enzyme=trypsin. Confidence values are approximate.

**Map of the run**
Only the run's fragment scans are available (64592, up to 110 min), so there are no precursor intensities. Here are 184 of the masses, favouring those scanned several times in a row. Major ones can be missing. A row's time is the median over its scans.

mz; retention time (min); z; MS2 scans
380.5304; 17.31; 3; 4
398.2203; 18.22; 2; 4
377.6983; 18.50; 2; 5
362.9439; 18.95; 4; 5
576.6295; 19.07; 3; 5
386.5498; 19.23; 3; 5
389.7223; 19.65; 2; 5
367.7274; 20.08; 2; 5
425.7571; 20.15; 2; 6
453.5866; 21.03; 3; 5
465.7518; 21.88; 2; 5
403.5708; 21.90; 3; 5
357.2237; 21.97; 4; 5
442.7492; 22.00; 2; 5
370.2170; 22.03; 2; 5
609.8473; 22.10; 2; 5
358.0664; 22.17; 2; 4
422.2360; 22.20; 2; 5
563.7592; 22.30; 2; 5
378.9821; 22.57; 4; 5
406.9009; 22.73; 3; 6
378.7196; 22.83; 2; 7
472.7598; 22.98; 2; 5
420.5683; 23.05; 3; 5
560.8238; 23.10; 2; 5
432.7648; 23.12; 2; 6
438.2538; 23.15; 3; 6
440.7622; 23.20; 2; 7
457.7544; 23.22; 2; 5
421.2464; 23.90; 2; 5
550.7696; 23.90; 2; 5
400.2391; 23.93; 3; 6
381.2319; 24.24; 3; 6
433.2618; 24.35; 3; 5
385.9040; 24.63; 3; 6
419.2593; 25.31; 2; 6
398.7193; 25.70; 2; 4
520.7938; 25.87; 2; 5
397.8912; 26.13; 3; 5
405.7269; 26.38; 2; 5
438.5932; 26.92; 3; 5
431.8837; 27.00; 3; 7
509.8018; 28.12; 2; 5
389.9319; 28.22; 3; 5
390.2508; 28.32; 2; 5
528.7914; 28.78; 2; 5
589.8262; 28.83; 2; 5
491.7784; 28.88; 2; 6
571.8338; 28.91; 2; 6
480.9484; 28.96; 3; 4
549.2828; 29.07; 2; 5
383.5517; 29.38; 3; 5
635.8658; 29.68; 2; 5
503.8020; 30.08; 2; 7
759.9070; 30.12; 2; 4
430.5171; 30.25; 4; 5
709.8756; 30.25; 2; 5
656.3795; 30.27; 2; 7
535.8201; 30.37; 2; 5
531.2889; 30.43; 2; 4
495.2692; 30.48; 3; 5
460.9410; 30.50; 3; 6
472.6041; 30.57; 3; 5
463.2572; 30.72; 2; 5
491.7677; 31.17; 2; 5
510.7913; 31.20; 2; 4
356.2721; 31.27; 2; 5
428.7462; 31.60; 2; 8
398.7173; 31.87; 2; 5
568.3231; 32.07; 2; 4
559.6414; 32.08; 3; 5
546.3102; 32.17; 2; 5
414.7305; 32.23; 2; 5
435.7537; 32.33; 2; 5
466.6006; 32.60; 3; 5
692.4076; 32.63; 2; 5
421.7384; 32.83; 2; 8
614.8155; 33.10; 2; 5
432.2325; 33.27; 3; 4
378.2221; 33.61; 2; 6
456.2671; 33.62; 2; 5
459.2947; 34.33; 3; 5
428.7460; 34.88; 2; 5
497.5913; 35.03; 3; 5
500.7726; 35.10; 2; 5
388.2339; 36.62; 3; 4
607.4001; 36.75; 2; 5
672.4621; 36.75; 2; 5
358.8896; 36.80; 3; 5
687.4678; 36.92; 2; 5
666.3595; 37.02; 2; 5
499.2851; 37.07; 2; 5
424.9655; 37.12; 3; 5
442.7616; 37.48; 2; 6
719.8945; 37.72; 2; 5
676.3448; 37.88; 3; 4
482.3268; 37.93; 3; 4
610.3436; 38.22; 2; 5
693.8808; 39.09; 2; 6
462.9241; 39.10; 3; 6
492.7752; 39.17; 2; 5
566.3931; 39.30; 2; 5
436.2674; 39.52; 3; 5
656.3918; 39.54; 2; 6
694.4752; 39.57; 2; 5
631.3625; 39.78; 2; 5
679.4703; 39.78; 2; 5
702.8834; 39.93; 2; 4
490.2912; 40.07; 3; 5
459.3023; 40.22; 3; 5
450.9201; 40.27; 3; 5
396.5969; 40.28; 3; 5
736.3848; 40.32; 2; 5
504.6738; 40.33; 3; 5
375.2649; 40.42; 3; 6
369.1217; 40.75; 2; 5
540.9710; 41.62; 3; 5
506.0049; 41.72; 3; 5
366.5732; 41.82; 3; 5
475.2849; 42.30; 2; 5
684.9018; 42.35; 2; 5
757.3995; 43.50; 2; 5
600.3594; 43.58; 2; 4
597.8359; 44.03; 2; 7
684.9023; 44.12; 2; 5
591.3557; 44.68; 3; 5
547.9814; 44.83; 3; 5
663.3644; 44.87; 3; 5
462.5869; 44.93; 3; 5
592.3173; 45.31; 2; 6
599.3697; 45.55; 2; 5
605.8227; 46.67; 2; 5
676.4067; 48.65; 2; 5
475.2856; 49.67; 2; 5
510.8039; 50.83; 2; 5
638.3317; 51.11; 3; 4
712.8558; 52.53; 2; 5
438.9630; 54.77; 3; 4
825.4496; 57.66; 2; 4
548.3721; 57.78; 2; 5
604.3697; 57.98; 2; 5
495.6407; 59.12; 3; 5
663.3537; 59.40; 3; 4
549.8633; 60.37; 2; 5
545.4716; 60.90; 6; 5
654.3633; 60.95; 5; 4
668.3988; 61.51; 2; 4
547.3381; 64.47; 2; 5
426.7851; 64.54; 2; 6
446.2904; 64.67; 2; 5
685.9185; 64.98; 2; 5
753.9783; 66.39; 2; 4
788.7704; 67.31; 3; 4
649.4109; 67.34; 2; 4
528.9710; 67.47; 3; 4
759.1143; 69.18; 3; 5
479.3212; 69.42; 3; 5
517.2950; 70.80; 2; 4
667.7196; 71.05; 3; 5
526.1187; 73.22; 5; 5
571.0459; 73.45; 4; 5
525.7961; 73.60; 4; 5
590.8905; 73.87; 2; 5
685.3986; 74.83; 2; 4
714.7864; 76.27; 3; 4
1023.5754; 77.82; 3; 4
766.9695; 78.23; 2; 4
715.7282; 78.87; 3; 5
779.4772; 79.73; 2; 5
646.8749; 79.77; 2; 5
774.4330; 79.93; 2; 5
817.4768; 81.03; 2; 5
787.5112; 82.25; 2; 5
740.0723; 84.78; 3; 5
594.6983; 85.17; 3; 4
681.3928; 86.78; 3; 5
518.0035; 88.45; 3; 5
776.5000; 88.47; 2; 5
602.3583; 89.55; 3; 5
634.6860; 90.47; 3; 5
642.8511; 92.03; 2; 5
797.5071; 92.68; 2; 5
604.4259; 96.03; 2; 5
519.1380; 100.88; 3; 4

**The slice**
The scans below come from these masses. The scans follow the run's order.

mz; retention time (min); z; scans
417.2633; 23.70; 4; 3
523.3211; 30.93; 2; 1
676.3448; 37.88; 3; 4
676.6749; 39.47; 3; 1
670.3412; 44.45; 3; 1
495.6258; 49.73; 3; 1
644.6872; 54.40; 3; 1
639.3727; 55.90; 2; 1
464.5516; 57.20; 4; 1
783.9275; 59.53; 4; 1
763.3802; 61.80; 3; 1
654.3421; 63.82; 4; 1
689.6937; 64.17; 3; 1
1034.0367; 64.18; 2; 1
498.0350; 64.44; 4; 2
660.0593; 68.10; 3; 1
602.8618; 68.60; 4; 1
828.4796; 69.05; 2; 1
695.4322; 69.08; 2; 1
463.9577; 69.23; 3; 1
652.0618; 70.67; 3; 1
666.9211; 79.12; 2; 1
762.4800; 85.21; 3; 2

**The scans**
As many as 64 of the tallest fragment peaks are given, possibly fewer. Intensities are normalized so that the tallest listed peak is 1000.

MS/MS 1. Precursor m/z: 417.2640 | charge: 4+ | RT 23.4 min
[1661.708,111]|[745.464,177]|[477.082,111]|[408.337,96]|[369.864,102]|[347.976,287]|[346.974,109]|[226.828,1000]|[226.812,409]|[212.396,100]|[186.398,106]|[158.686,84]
Identified fragments: -
Top hit: no confident match

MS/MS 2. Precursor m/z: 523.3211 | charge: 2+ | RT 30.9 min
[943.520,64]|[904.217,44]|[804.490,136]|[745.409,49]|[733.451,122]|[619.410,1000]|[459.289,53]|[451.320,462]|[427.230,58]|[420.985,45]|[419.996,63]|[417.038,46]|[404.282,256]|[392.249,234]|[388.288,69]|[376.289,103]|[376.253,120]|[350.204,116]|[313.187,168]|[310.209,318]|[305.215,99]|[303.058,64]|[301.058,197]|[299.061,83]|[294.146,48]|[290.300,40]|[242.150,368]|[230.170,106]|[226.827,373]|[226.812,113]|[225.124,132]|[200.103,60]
Identified fragments: y1 (451.32) | y3 (619.41) | y4 (733.45) | y5 (804.49) | b2 (242.15) | b3 (313.19) | b4 (427.23) | b2-NH3 (225.12) | internal-QA (200.10) | whole tag (305.22)
Top hit: LQANPAK(tmtpro)
Reliability: good, 95%

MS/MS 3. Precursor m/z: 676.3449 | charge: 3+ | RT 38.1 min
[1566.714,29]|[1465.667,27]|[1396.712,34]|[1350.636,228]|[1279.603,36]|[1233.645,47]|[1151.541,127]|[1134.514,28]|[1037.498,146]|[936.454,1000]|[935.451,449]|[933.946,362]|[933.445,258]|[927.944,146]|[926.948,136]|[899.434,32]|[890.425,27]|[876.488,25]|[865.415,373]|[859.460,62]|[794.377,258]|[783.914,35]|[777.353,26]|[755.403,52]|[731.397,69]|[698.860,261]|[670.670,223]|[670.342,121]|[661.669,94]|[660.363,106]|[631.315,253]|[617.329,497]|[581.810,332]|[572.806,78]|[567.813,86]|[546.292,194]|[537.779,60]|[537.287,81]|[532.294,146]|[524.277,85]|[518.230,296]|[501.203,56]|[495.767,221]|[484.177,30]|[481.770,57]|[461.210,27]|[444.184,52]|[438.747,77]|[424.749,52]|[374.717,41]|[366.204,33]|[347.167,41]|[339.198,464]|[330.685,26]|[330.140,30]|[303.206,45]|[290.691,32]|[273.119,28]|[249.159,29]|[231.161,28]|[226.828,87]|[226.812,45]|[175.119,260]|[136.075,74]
Identified fragments: y1 (175.12) | y3 (347.17) | y4 (461.21) | y5 (518.23) | y6 (631.32) | y7 (794.38) | y8 (865.42) | y9 (936.45) | y10 (1037.50) | y11 (1151.54) | y12 (1279.60) | y13 (1350.64) | y14 (1465.67) | y15 (1566.71) | b1^2 (231.16) | b3^2 (339.20) | b4^2 (374.72) | b5 (876.49) | b5^2 (438.75) | b6^2 (495.77) | b7^2 (546.29) | b8^2 (581.81) | b9 (1233.65) | b9^2 (617.33) | b10 (1396.71) | b10^2 (698.86) | b11^2 (755.40) | b12^2 (783.91) | y2-NH3 (273.12) | y3-NH3 (330.14) | y4-NH3 (444.18) | y5-NH3 (501.20) | y7-NH3 (777.35) | y11-NH3 (1134.51) | b3-NH3 (660.36) | b3-NH3^2 (330.69) | b4-NH3 (731.40) | b4-NH3^2 (366.20) | b5-NH3 (859.46) | b7-H2O^2 (537.29) | b7-NH3^2 (537.78) | b8-H2O^2 (572.81) | precursor-H2O^3 (670.34) | precursor-NH3^3 (670.67) | immonium Y (136.08)
Top hit: (tmtpro)-RTDAQNTAAYIGNGDR
Reliability: firm, 99%

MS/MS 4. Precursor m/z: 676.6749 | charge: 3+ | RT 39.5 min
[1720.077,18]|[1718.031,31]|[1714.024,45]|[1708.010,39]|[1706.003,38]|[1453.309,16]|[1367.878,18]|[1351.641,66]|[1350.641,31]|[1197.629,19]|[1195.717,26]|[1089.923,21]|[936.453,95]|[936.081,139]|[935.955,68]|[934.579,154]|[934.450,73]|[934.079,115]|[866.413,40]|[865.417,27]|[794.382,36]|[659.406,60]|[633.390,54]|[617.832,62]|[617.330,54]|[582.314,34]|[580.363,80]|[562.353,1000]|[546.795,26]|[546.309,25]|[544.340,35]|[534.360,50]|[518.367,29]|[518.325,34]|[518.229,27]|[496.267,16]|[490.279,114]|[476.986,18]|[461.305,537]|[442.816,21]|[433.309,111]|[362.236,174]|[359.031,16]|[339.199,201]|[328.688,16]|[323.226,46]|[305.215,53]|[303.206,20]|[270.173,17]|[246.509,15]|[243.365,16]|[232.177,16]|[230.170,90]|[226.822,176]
Identified fragments: y5 (518.23) | y7 (794.38) | y8 (865.42) | y9 (936.45) | y13 (1351.64) | b2 (562.35) | b3^2 (339.20) | b6^2 (496.27) | b8^2 (582.31) | b9^2 (617.83) | a2 (534.36) | whole tag (305.22)
Top hit: (tmtpro)-RTDAQN(deam)TAAYIGNGDR
Reliability: speculative, 25%
Lower-ranked matches: (tmtpro)-RTDAQ(deam)NTAAYIGNGDR [speculative, 25%]
The peaks do not settle the modification site.

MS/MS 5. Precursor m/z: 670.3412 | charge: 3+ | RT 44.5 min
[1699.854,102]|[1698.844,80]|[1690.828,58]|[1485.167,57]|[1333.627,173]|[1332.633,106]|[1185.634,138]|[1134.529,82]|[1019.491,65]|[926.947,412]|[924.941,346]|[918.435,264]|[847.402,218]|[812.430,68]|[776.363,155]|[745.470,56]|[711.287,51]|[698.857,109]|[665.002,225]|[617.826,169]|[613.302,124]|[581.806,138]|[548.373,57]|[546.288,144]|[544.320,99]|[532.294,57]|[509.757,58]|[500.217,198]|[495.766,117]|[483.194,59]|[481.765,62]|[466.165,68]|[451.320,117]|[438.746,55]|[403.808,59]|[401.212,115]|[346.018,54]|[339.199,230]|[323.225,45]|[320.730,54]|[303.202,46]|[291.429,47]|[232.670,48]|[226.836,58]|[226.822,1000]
Against scan 3, this peptide measures about 18.01 Da lighter. Shared peaks include that scan's b3^2, b5^2, b6^2, b7^2, b8^2 and b10^2. Moved by the same mass: scan 3's y5 to 500.22, y6 to 613.30, y7 to 776.36, y8 to 847.40, y9 to 918.44.
Identified fragments: y5 (500.22) | y6 (613.30) | y7 (776.36) | y8 (847.40) | y9 (918.44) | y10 (1019.49) | y13 (1332.63) | b3^2 (339.20) | b5^2 (438.75) | b6^2 (495.77) | b7^2 (546.29) | b8^2 (581.81) | b10^2 (698.86) | y5-NH3 (483.19)
Top hit: (tmtpro)-RTDAQNTAAYIGNGD(-h2o)R
Reliability: tentative, 60%

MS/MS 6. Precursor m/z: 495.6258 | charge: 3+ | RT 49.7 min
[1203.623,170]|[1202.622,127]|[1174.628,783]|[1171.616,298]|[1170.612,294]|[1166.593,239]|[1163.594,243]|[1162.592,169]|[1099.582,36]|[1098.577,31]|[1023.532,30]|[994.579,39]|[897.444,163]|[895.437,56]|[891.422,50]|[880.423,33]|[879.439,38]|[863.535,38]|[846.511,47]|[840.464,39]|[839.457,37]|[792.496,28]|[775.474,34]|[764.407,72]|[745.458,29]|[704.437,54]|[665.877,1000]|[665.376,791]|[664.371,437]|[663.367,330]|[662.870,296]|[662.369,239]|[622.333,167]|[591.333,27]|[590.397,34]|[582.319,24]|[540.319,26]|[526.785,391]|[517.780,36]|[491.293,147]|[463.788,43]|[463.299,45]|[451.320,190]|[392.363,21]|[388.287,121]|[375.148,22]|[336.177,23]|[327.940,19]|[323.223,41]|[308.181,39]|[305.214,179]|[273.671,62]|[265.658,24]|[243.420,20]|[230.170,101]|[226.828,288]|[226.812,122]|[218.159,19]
Identified fragments: y1 (451.32) | y4 (792.50) | y5 (863.54) | y6 (994.58) | b1 (491.29) | b2 (622.33) | b4 (764.41) | b6^2 (517.78) | y2-NH3 (590.40) | y3-NH3 (704.44) | y4-NH3 (775.47) | y5-NH3 (846.51) | a1 (463.30) | a3 (665.38) | whole tag (305.21)
Top hit: (tmtpro)-WMAANRK(tmtpro)
Reliability: firm, 99%

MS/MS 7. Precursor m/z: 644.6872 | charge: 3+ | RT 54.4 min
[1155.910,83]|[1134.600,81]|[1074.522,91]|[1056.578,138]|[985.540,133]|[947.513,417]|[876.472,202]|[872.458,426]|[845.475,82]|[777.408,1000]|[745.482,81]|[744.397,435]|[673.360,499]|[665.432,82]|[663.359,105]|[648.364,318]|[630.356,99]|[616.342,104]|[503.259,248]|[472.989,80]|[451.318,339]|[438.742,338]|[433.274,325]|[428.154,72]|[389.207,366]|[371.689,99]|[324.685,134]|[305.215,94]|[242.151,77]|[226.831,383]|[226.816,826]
Identified fragments: y4 (503.26) | y5 (616.34) | y6 (673.36) | y7 (744.40) | y8 (872.46) | y9 (985.54) | y10 (1056.58) | b1 (433.27) | b3 (648.36) | b4 (777.41) | b5 (876.47) | b6 (947.51) | b3-H2O (630.36) | internal-LQ (242.15) | whole tag (305.22)
Top hit: (tmtpro)-QSQEVALQAGLAQER
Reliability: firm, 99%

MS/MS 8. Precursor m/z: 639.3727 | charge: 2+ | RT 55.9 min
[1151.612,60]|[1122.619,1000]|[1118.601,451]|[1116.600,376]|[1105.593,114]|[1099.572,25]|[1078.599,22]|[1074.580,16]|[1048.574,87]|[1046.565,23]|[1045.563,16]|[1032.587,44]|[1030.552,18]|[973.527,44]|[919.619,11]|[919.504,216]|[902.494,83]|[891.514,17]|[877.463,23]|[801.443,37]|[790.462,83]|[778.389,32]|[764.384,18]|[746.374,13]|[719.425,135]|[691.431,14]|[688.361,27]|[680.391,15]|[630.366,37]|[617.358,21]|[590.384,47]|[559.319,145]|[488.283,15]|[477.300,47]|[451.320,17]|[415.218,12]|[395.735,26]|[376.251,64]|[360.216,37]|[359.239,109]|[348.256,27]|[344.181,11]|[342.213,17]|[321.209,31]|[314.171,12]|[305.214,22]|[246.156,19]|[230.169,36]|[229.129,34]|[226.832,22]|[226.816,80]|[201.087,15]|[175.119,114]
Identified fragments: y1 (175.12) | y2 (246.16) | y3 (359.24) | y4 (488.28) | y5 (559.32) | y6 (688.36) | y7 (801.44) | y8 (902.49) | b1 (376.25) | b2 (477.30) | b3 (590.38) | b4 (719.43) | b5 (790.46) | b6 (919.50) | b7 (1032.59) | y2-NH3 (229.13) | y3-NH3 (342.21) | a1 (348.26) | a4 (691.43) | a6 (891.51) | precursor-H2O^2 (630.37) | internal-LEA (314.17) | internal-TLE (344.18) | internal-TLEA (415.22) | whole tag (305.21)
Top hit: (tmtpro)-ATLEAEIAR
Reliability: firm, 99%

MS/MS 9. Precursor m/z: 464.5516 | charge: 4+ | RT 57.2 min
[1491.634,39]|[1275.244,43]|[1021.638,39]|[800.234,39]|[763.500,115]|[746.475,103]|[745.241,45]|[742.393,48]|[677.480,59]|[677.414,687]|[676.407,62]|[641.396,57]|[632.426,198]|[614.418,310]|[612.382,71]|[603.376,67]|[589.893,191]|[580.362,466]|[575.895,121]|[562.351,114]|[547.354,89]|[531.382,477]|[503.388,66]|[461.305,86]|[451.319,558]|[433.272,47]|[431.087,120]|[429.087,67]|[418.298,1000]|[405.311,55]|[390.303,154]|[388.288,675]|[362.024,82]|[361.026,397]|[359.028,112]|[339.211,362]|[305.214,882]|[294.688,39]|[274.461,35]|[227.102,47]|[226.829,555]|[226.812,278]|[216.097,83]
Identified fragments: y1 (451.32) | y2 (580.36) | y3 (677.41) | y3^2 (339.21) | y5^2 (612.38) | b1 (418.30) | b2 (531.38) | b3 (632.43) | b4 (746.48) | b5^2 (589.89) | y2-H2O (562.35) | y5-H2O^2 (603.38) | b3-H2O (614.42) | a1 (390.30) | a2 (503.39) | internal-TN (216.10) | internal-PE (227.10) | internal-NK(tmtpro) (547.35) | whole tag (305.21)
Top hit: (tmtpro)-LLTNK(tmtpro)PEK(tmtpro)
Reliability: firm, 99%

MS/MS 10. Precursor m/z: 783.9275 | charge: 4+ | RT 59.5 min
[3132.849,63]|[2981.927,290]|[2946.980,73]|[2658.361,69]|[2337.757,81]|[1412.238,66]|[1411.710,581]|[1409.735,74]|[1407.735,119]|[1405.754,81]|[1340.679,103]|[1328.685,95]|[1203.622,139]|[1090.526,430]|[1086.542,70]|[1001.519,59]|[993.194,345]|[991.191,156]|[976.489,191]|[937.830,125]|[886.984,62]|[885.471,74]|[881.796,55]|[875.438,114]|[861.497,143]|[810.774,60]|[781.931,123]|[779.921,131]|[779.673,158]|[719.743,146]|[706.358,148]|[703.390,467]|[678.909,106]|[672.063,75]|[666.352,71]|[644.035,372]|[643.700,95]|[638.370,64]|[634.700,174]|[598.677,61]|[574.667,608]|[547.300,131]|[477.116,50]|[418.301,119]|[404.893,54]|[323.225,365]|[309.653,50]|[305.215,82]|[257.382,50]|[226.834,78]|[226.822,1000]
Identified fragments: -
Top hit: not identified

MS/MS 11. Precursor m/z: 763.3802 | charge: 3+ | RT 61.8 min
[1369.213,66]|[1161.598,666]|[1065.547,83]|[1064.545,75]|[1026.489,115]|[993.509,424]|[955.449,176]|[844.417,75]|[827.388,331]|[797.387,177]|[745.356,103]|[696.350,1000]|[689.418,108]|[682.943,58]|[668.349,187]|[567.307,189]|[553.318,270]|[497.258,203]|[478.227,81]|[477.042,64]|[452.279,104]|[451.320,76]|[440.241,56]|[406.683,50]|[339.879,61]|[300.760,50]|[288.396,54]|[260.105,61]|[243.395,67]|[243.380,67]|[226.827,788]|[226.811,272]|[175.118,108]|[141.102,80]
Identified fragments: y1 (175.12) | y5 (553.32) | y6 (668.35) | y7 (797.39) | y9 (993.51) | y9^2 (497.26) | y10 (1064.55) | y11 (1161.60) | b1 (452.28) | b2 (567.31) | b3 (696.35) | b4 (827.39) | b5 (955.45) | b6 (1026.49) | internal-MQ (260.11) | y10+i (1065.55)
Top hit: (tmtpro)-FDEMQATPAPVEDIHGAR
Reliability: firm, 99%

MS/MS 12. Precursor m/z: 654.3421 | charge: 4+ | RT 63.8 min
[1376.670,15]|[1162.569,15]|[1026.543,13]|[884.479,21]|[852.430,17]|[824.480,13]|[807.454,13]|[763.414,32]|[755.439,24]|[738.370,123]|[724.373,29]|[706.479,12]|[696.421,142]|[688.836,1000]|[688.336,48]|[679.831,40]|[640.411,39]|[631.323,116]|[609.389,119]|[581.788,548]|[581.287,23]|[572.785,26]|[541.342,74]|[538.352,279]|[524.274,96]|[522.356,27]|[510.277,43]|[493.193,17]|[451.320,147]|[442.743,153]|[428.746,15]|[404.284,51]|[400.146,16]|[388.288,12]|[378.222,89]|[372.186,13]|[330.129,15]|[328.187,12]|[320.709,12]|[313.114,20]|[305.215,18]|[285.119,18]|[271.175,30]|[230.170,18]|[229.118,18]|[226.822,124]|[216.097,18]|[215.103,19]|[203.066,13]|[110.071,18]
Identified fragments: y1 (451.32) | y2 (538.35) | y3 (609.39) | y4 (696.42) | y5 (824.48) | y7 (1026.54) | b1 (404.28) | b2 (541.34) | b2^2 (271.18) | b3 (640.41) | b3^2 (320.71) | b4 (755.44) | b4^2 (378.22) | b5 (884.48) | b5^2 (442.74) | b6^2 (524.27) | b7 (1162.57) | b7^2 (581.79) | b8^2 (631.32) | b9 (1376.67) | b9^2 (688.84) | b10^2 (738.37) | b12^2 (852.43) | y5-NH3 (807.45) | b7-H2O^2 (572.79) | b9-H2O^2 (679.83) | internal-DS (203.07) | internal-VD (215.10) | internal-SQ (216.10) | internal-ID (229.12) | internal-DVI (328.19) | internal-DVD (330.13) | internal-YDVD (493.19) | immonium H (110.07) | whole tag (305.22)
Top hit: (tmtpro)-VHVDEYDVDVIDSQSASK(tmtpro)
Reliability: firm, 99%

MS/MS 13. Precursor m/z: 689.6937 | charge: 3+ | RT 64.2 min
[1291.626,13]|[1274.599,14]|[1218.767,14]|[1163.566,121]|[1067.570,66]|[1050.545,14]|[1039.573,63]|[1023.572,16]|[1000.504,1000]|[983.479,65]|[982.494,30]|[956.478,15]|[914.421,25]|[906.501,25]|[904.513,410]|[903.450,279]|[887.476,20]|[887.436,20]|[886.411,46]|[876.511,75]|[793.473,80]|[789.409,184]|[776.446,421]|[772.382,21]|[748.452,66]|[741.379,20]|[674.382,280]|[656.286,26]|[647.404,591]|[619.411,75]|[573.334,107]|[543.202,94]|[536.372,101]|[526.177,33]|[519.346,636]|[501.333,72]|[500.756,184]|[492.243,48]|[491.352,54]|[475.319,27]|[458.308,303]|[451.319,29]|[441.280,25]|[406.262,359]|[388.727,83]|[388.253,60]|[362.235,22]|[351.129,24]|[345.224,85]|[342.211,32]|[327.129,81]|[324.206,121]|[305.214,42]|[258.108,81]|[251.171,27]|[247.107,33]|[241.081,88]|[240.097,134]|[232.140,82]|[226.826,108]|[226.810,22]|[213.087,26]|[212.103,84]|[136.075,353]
Identified fragments: y2 (232.14) | y3 (345.22) | y4 (458.31) | y5 (573.33) | y6 (674.38) | y7 (789.41) | y8 (903.45) | y9 (1000.50) | y9^2 (500.76) | y10 (1163.57) | y11 (1291.63) | b1 (406.26) | b2 (519.35) | b3 (647.40) | b4 (776.45) | b6 (1067.57) | y4-NH3 (441.28) | y7-NH3 (772.38) | y9-H2O (982.49) | y9-NH3 (983.48) | y9-NH3^2 (492.24) | y11-NH3 (1274.60) | b2-H2O (501.33) | b5-NH3 (887.48) | b6-NH3 (1050.55) | a2 (491.35) | a3 (619.41) | a4 (748.45) | a6 (1039.57) | internal-PN (212.10) | internal-QE-H2O (240.10) | internal-QE (258.11) | internal-PND (327.13) | internal-PNDTD (543.20) | internal-PNDTDL (656.29) | immonium Y (136.08) | whole tag (305.21)
Top hit: (tmtpro)-TLQEQYPNDTDLLGR
Reliability: firm, 99%

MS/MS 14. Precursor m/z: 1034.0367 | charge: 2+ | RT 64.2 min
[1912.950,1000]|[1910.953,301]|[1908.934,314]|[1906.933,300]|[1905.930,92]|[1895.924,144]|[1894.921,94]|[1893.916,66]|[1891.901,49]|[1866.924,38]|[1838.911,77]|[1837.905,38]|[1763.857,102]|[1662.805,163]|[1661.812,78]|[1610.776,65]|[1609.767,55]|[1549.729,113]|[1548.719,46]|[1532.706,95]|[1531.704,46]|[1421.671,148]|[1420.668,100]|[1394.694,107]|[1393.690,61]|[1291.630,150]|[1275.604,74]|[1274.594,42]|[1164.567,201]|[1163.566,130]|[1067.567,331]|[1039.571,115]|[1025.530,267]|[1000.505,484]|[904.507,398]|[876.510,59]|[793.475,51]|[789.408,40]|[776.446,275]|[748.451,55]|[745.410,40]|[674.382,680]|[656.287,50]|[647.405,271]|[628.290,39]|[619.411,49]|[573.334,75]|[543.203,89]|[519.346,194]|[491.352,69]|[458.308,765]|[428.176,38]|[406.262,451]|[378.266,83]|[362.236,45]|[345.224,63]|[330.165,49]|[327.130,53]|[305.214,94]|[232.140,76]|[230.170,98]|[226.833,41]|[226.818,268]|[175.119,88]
The same neutral mass as scan 13, in a different charge state and at about the same time. The peaks in common include scan 13's y3, y4, y5, y6, y7, y9, y10 and y11.
Identified fragments: y1 (175.12) | y2 (232.14) | y3 (345.22) | y4 (458.31) | y5 (573.33) | y6 (674.38) | y7 (789.41) | y9 (1000.51) | y10 (1163.57) | y11 (1291.63) | y12 (1420.67) | y13 (1548.72) | y14 (1661.81) | b1 (406.26) | b2 (519.35) | b3 (647.41) | b4 (776.45) | b5 (904.51) | b6 (1067.57) | b9 (1393.69) | b11 (1609.77) | y11-NH3 (1274.59) | y13-NH3 (1531.70) | a1 (378.27) | a2 (491.35) | a3 (619.41) | a4 (748.45) | a5 (876.51) | a6 (1039.57) | precursor-NH3^2 (1025.53) | internal-PND (327.13) | internal-TDL (330.17) | internal-PNDT (428.18) | internal-PNDTD (543.20) | internal-PNDTDL (656.29) | whole tag (305.21) | y12+i (1421.67) | b11+i (1610.78)
Top hit: (tmtpro)-TLQEQYPNDTDLLGR
Reliability: firm, 99%

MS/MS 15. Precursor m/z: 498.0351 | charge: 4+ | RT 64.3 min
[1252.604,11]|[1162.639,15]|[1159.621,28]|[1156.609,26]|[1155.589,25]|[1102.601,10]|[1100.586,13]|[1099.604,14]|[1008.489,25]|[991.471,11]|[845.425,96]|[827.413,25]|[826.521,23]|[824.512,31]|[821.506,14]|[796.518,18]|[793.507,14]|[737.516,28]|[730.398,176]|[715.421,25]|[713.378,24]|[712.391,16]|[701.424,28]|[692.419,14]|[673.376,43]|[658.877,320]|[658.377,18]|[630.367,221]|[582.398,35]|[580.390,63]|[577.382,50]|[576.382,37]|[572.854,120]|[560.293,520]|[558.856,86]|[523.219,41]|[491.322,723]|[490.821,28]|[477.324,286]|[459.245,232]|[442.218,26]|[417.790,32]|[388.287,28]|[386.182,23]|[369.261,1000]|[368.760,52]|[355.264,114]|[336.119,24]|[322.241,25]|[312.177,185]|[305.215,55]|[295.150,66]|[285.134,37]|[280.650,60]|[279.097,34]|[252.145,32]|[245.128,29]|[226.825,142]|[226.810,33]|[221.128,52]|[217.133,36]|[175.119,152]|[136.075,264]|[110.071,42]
Identified fragments: y1 (175.12) | y2 (312.18) | y3 (459.25) | y4 (560.29) | y4^2 (280.65) | y5 (673.38) | y6 (730.40) | y7 (845.43) | y8 (1008.49) | y10 (1252.60) | b1 (737.52) | b1^2 (369.26) | b2^2 (417.79) | b3^2 (491.32) | b4^2 (572.85) | b5^2 (630.37) | b6^2 (658.88) | b7^2 (715.42) | y2-NH3 (295.15) | y3-NH3 (442.22) | y6-H2O (712.39) | y6-NH3 (713.38) | y7-H2O (827.41) | y8-NH3 (991.47) | internal-PF-CO (217.13) | internal-PF (245.13) | internal-YD (279.10) | internal-FH (285.13) | internal-YDG (336.12) | internal-TFH (386.18) | internal-PFYD (523.22) | immonium H (110.07) | immonium Y (136.08) | whole tag (305.22)
Top hit: (tmtpro)-K(tmtpro)PFYDGLTFHR
Reliability: firm, 99%

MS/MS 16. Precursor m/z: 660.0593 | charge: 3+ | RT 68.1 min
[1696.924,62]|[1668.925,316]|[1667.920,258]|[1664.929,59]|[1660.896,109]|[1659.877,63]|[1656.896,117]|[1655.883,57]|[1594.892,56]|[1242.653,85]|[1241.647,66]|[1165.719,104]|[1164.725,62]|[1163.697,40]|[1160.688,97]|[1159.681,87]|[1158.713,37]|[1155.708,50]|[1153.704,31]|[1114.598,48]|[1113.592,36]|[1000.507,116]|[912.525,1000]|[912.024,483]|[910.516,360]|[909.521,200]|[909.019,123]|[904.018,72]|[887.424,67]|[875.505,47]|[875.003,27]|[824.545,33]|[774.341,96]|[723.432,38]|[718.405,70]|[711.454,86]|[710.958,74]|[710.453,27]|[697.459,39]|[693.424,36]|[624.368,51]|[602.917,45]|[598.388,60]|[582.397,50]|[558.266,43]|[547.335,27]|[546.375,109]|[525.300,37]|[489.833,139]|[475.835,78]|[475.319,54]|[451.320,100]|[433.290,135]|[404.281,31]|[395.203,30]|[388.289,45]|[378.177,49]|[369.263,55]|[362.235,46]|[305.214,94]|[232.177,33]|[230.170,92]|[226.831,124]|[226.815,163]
Identified fragments: y1 (451.32) | y6 (1000.51) | y7 (1113.59) | y8 (1241.65) | b1^2 (369.26) | b2^2 (433.29) | b3^2 (489.83) | b5 (1164.73) | whole tag (305.21) | y7+i (1114.60) | y8+i (1242.65)
Top hit: (tmtpro)-K(tmtpro)QIEGMTMK(tmtpro)
Reliability: fair, 70%

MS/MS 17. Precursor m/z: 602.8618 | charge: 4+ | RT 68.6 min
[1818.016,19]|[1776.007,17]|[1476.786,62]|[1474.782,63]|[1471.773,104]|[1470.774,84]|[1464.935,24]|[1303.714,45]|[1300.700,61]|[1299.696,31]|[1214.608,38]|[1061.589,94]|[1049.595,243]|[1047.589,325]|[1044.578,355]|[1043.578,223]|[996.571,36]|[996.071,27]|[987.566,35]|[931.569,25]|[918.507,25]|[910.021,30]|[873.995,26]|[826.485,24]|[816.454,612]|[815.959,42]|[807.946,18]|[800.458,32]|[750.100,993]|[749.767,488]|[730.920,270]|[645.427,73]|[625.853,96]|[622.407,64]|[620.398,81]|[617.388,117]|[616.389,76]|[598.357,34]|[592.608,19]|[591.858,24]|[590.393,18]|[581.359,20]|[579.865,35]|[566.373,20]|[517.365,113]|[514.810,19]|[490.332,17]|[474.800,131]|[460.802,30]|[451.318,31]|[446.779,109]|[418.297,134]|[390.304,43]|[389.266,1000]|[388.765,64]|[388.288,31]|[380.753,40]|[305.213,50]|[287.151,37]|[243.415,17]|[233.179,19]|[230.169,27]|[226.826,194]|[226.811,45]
Identified fragments: y4^2 (389.27) | y5^2 (446.78) | y8^2 (625.85) | y10^2 (730.92) | y14^2 (996.07) | b1 (418.30) | b2 (517.37) | b3 (645.43) | b5^2 (474.80) | b7^2 (579.87) | b11^2 (816.45) | y2-NH3 (590.39) | y4-NH3^2 (380.75) | y11-NH3^2 (800.46) | y12-NH3^2 (874.00) | b5-NH3 (931.57) | b6-NH3^2 (514.81) | b11-NH3^2 (807.95) | a1 (390.30) | precursor-H2O^4 (598.36) | whole tag (305.21) | y14^2+i (996.57)
Top hit: (tmtpro)-IVQFRPLTQEDLGK(tmtpro)R
Reliability: firm, 99%

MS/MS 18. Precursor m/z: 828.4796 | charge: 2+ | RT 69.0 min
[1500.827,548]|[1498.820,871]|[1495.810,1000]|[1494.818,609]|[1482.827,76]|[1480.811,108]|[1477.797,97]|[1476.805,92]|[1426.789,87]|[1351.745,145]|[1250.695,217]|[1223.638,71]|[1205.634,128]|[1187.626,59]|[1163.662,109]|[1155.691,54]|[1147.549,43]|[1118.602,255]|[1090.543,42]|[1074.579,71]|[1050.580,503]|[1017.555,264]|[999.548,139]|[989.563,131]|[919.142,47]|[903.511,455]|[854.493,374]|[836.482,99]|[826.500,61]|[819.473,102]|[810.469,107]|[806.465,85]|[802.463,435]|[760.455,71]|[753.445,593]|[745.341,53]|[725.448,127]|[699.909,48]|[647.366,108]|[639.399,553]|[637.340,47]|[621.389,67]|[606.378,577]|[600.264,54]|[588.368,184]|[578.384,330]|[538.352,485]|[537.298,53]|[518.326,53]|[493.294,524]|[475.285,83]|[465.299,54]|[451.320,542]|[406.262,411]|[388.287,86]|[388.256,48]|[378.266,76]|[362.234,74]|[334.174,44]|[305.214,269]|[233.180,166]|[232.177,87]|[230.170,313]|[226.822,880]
Identified fragments: y1 (451.32) | y2 (538.35) | y3 (639.40) | y4 (802.46) | y5 (903.51) | y6 (1050.58) | y7 (1163.66) | y8 (1250.70) | b1 (406.26) | b2 (493.29) | b3 (606.38) | b4 (753.45) | b5 (854.49) | b6 (1017.56) | b7 (1118.60) | b8 (1205.63) | y3-H2O (621.39) | b2-H2O (475.29) | b3-H2O (588.37) | b5-H2O (836.48) | b6-H2O (999.55) | b8-H2O (1187.63) | a1 (378.27) | a2 (465.30) | a3 (578.38) | a4 (725.45) | a5 (826.50) | a6 (989.56) | precursor-H2O^2 (819.47) | whole tag (305.21)
Top hit: (tmtpro)-TSIFTYTSK(tmtpro)
Reliability: firm, 99%

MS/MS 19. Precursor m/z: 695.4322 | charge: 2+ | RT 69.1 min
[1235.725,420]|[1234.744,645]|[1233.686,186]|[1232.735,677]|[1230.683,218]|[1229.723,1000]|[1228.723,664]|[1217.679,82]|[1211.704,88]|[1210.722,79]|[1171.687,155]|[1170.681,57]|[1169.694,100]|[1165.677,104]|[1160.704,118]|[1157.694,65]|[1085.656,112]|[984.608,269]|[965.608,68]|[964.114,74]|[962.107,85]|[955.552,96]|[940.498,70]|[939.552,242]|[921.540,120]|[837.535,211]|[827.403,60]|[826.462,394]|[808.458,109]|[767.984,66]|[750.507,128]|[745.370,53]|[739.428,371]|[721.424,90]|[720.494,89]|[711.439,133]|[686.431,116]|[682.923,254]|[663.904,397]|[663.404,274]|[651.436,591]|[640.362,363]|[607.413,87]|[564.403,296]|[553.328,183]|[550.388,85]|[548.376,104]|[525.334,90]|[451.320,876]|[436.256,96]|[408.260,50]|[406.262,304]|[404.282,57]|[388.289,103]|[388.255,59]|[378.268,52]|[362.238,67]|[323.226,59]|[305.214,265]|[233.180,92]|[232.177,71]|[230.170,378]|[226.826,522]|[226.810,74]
Identified fragments: y1 (451.32) | y2 (564.40) | y3 (651.44) | y4 (750.51) | y5 (837.54) | y6 (984.61) | b1 (406.26) | b2 (553.33) | b3 (640.36) | b4 (739.43) | b5 (826.46) | b6 (939.55) | b4-H2O (721.42) | b5-H2O (808.46) | b6-H2O (921.54) | a1 (378.27) | a2 (525.33) | a4 (711.44) | precursor-H2O^2 (686.43) | whole tag (305.21)
Top hit: (tmtpro)-TFSVSLK(tmtpro)
Reliability: firm, 99%

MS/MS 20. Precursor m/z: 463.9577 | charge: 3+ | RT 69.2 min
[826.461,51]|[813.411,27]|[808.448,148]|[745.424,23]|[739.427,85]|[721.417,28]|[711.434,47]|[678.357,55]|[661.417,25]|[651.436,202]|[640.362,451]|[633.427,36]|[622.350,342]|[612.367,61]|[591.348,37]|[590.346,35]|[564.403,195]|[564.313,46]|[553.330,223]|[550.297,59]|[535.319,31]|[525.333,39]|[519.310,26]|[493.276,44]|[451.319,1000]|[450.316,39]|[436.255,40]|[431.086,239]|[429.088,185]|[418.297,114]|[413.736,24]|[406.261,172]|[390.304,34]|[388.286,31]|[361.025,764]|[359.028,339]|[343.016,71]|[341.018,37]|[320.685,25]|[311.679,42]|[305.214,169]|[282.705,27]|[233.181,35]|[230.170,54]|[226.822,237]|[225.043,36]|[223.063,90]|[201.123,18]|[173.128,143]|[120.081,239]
Same neutral mass as scan 19, in a different charge state and at about the same time. Recurring here: that scan's b1, b2, b3, b4, b5, y1, y2 and y3.
Identified fragments: y1 (451.32) | y2 (564.40) | y2^2 (282.71) | y3 (651.44) | b1 (406.26) | b2 (553.33) | b3 (640.36) | b4 (739.43) | b5 (826.46) | y3-H2O (633.43) | b2-H2O (535.32) | b3-H2O (622.35) | b4-H2O (721.42) | b5-H2O (808.45) | a2 (525.33) | a3 (612.37) | a4 (711.43) | internal-SL-CO (173.13) | internal-SL (201.12) | immonium F (120.08) | whole tag (305.21)
Top hit: (tmtpro)-TFSVSLK(tmtpro)
Reliability: firm, 99%

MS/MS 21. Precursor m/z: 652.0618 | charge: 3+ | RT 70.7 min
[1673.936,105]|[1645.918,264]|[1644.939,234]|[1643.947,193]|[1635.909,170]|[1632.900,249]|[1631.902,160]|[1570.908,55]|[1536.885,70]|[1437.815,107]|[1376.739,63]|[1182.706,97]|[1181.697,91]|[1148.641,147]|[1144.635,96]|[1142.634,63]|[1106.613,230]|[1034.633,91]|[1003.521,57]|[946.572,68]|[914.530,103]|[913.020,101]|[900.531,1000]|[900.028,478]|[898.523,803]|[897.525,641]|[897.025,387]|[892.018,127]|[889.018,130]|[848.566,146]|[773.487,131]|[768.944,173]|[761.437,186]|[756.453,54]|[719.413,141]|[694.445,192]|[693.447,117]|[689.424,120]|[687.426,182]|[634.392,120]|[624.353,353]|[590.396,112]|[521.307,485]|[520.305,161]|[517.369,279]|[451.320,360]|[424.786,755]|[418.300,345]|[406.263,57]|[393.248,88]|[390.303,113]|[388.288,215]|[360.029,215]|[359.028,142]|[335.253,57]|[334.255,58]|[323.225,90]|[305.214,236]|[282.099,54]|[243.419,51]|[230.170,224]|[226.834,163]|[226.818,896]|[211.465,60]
Identified fragments: y1 (451.32) | y5 (848.57) | y5^2 (424.79) | y7 (1034.63) | y8 (1181.70) | y10 (1437.82) | y10^2 (719.41) | y11 (1536.89) | y11^2 (768.94) | b1 (418.30) | b2 (517.37) | b4 (773.49) | b7 (1106.61) | y2-NH3 (590.40) | y6-NH3 (946.57) | b4-NH3 (756.45) | a1 (390.30) | whole tag (305.21) | y8+i (1182.71)
Top hit: (tmtpro)-LVQQFADAGIRK(tmtpro)
Reliability: firm, 99%

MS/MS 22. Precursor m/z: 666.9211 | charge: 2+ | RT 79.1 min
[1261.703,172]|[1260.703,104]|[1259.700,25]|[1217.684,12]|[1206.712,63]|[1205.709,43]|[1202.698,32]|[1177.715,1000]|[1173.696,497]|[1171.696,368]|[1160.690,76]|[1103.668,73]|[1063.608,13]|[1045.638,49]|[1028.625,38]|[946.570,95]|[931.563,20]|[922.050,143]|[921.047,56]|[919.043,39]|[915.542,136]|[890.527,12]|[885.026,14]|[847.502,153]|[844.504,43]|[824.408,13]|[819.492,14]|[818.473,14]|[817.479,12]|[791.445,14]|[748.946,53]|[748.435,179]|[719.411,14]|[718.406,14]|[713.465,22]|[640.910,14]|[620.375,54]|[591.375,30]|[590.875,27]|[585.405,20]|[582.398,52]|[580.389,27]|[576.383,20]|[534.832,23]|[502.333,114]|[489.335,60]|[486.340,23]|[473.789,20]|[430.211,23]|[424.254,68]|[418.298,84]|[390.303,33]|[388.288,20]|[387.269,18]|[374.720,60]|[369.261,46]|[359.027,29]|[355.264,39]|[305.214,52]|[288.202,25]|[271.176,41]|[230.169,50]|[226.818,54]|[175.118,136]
Identified fragments: y1 (175.12) | y2 (288.20) | y3 (387.27) | y4 (486.34) | y5 (585.41) | y6 (713.47) | y7 (844.50) | y8 (915.54) | b1 (418.30) | b2 (489.34) | b3 (620.38) | b4 (748.44) | b5 (847.50) | b6 (946.57) | b7 (1045.64) | y2-NH3 (271.18) | y3-H2O (369.26) | a1 (390.30) | internal-AMQV (430.21) | whole tag (305.21)
Top hit: (tmtpro)-LAMQVVVLR
Reliability: firm, 99%
Apparently also in the isolation window: (tmtpro)-K(tmtpro)PTMLVTDLTLR (3+), giving y4 (502.33) | y6 (718.41) | y7 (817.48) | y11 (1259.70)

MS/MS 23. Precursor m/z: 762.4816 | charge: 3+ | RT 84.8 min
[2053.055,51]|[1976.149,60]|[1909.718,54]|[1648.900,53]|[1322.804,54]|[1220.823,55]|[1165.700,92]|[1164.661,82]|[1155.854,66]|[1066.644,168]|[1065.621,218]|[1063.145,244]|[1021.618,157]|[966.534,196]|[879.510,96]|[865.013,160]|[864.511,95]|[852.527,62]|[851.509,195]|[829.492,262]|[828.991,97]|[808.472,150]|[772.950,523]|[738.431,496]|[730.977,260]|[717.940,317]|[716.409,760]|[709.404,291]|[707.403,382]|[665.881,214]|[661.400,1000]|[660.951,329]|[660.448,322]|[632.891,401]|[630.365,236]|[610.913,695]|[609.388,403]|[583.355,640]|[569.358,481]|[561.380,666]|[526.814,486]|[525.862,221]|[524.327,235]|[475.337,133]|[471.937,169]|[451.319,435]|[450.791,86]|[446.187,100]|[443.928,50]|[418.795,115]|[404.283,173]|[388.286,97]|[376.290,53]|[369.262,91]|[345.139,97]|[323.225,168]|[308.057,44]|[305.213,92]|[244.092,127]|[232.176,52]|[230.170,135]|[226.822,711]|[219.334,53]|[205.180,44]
Identified fragments: y1 (451.32) | y3 (709.40) | y4 (808.47) | y5 (879.51) | y6 (966.53) | b1^2 (369.26) | b2^2 (418.80) | b3^2 (475.34) | b4^2 (525.86) | b5^2 (561.38) | b6 (1220.82) | b6^2 (610.91) | b7^2 (660.45) | whole tag (305.21) | b7^2+i (660.95)
Top hit: (tmtpro)-K(tmtpro)VLTAVVSAVEEK(tmtpro)
Reliability: firm, 99%

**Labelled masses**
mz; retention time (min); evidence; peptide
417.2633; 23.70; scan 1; no label
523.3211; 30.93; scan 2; LQANPAK(tmtpro)
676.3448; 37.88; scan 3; (tmtpro)-RTDAQNTAAYIGNGDR
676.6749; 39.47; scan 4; (tmtpro)-RTDAQN(deam)TAAYIGNGDR (only a guess)
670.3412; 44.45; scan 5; (tmtpro)-RTDAQNTAAYIGNGD(-h2o)R (uncertain)
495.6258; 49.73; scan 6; (tmtpro)-WMAANRK(tmtpro)
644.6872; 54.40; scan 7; (tmtpro)-QSQEVALQAGLAQER
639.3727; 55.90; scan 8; (tmtpro)-ATLEAEIAR
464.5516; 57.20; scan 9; (tmtpro)-LLTNK(tmtpro)PEK(tmtpro)
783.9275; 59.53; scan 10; no label
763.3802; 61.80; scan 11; (tmtpro)-FDEMQATPAPVEDIHGAR
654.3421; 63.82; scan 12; (tmtpro)-VHVDEYDVDVIDSQSASK(tmtpro)
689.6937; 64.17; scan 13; (tmtpro)-TLQEQYPNDTDLLGR
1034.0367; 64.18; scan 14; (tmtpro)-TLQEQYPNDTDLLGR
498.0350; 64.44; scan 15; (tmtpro)-K(tmtpro)PFYDGLTFHR
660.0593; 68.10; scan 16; (tmtpro)-K(tmtpro)QIEGMTMK(tmtpro) (uncertain)
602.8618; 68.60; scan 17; (tmtpro)-IVQFRPLTQEDLGK(tmtpro)R
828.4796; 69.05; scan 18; (tmtpro)-TSIFTYTSK(tmtpro)
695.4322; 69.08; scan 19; (tmtpro)-TFSVSLK(tmtpro)
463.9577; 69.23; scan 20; (tmtpro)-TFSVSLK(tmtpro)
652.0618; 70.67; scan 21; (tmtpro)-LVQQFADAGIRK(tmtpro)
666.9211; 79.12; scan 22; (tmtpro)-LAMQVVVLR
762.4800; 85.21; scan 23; (tmtpro)-K(tmtpro)VLTAVVSAVEEK(tmtpro)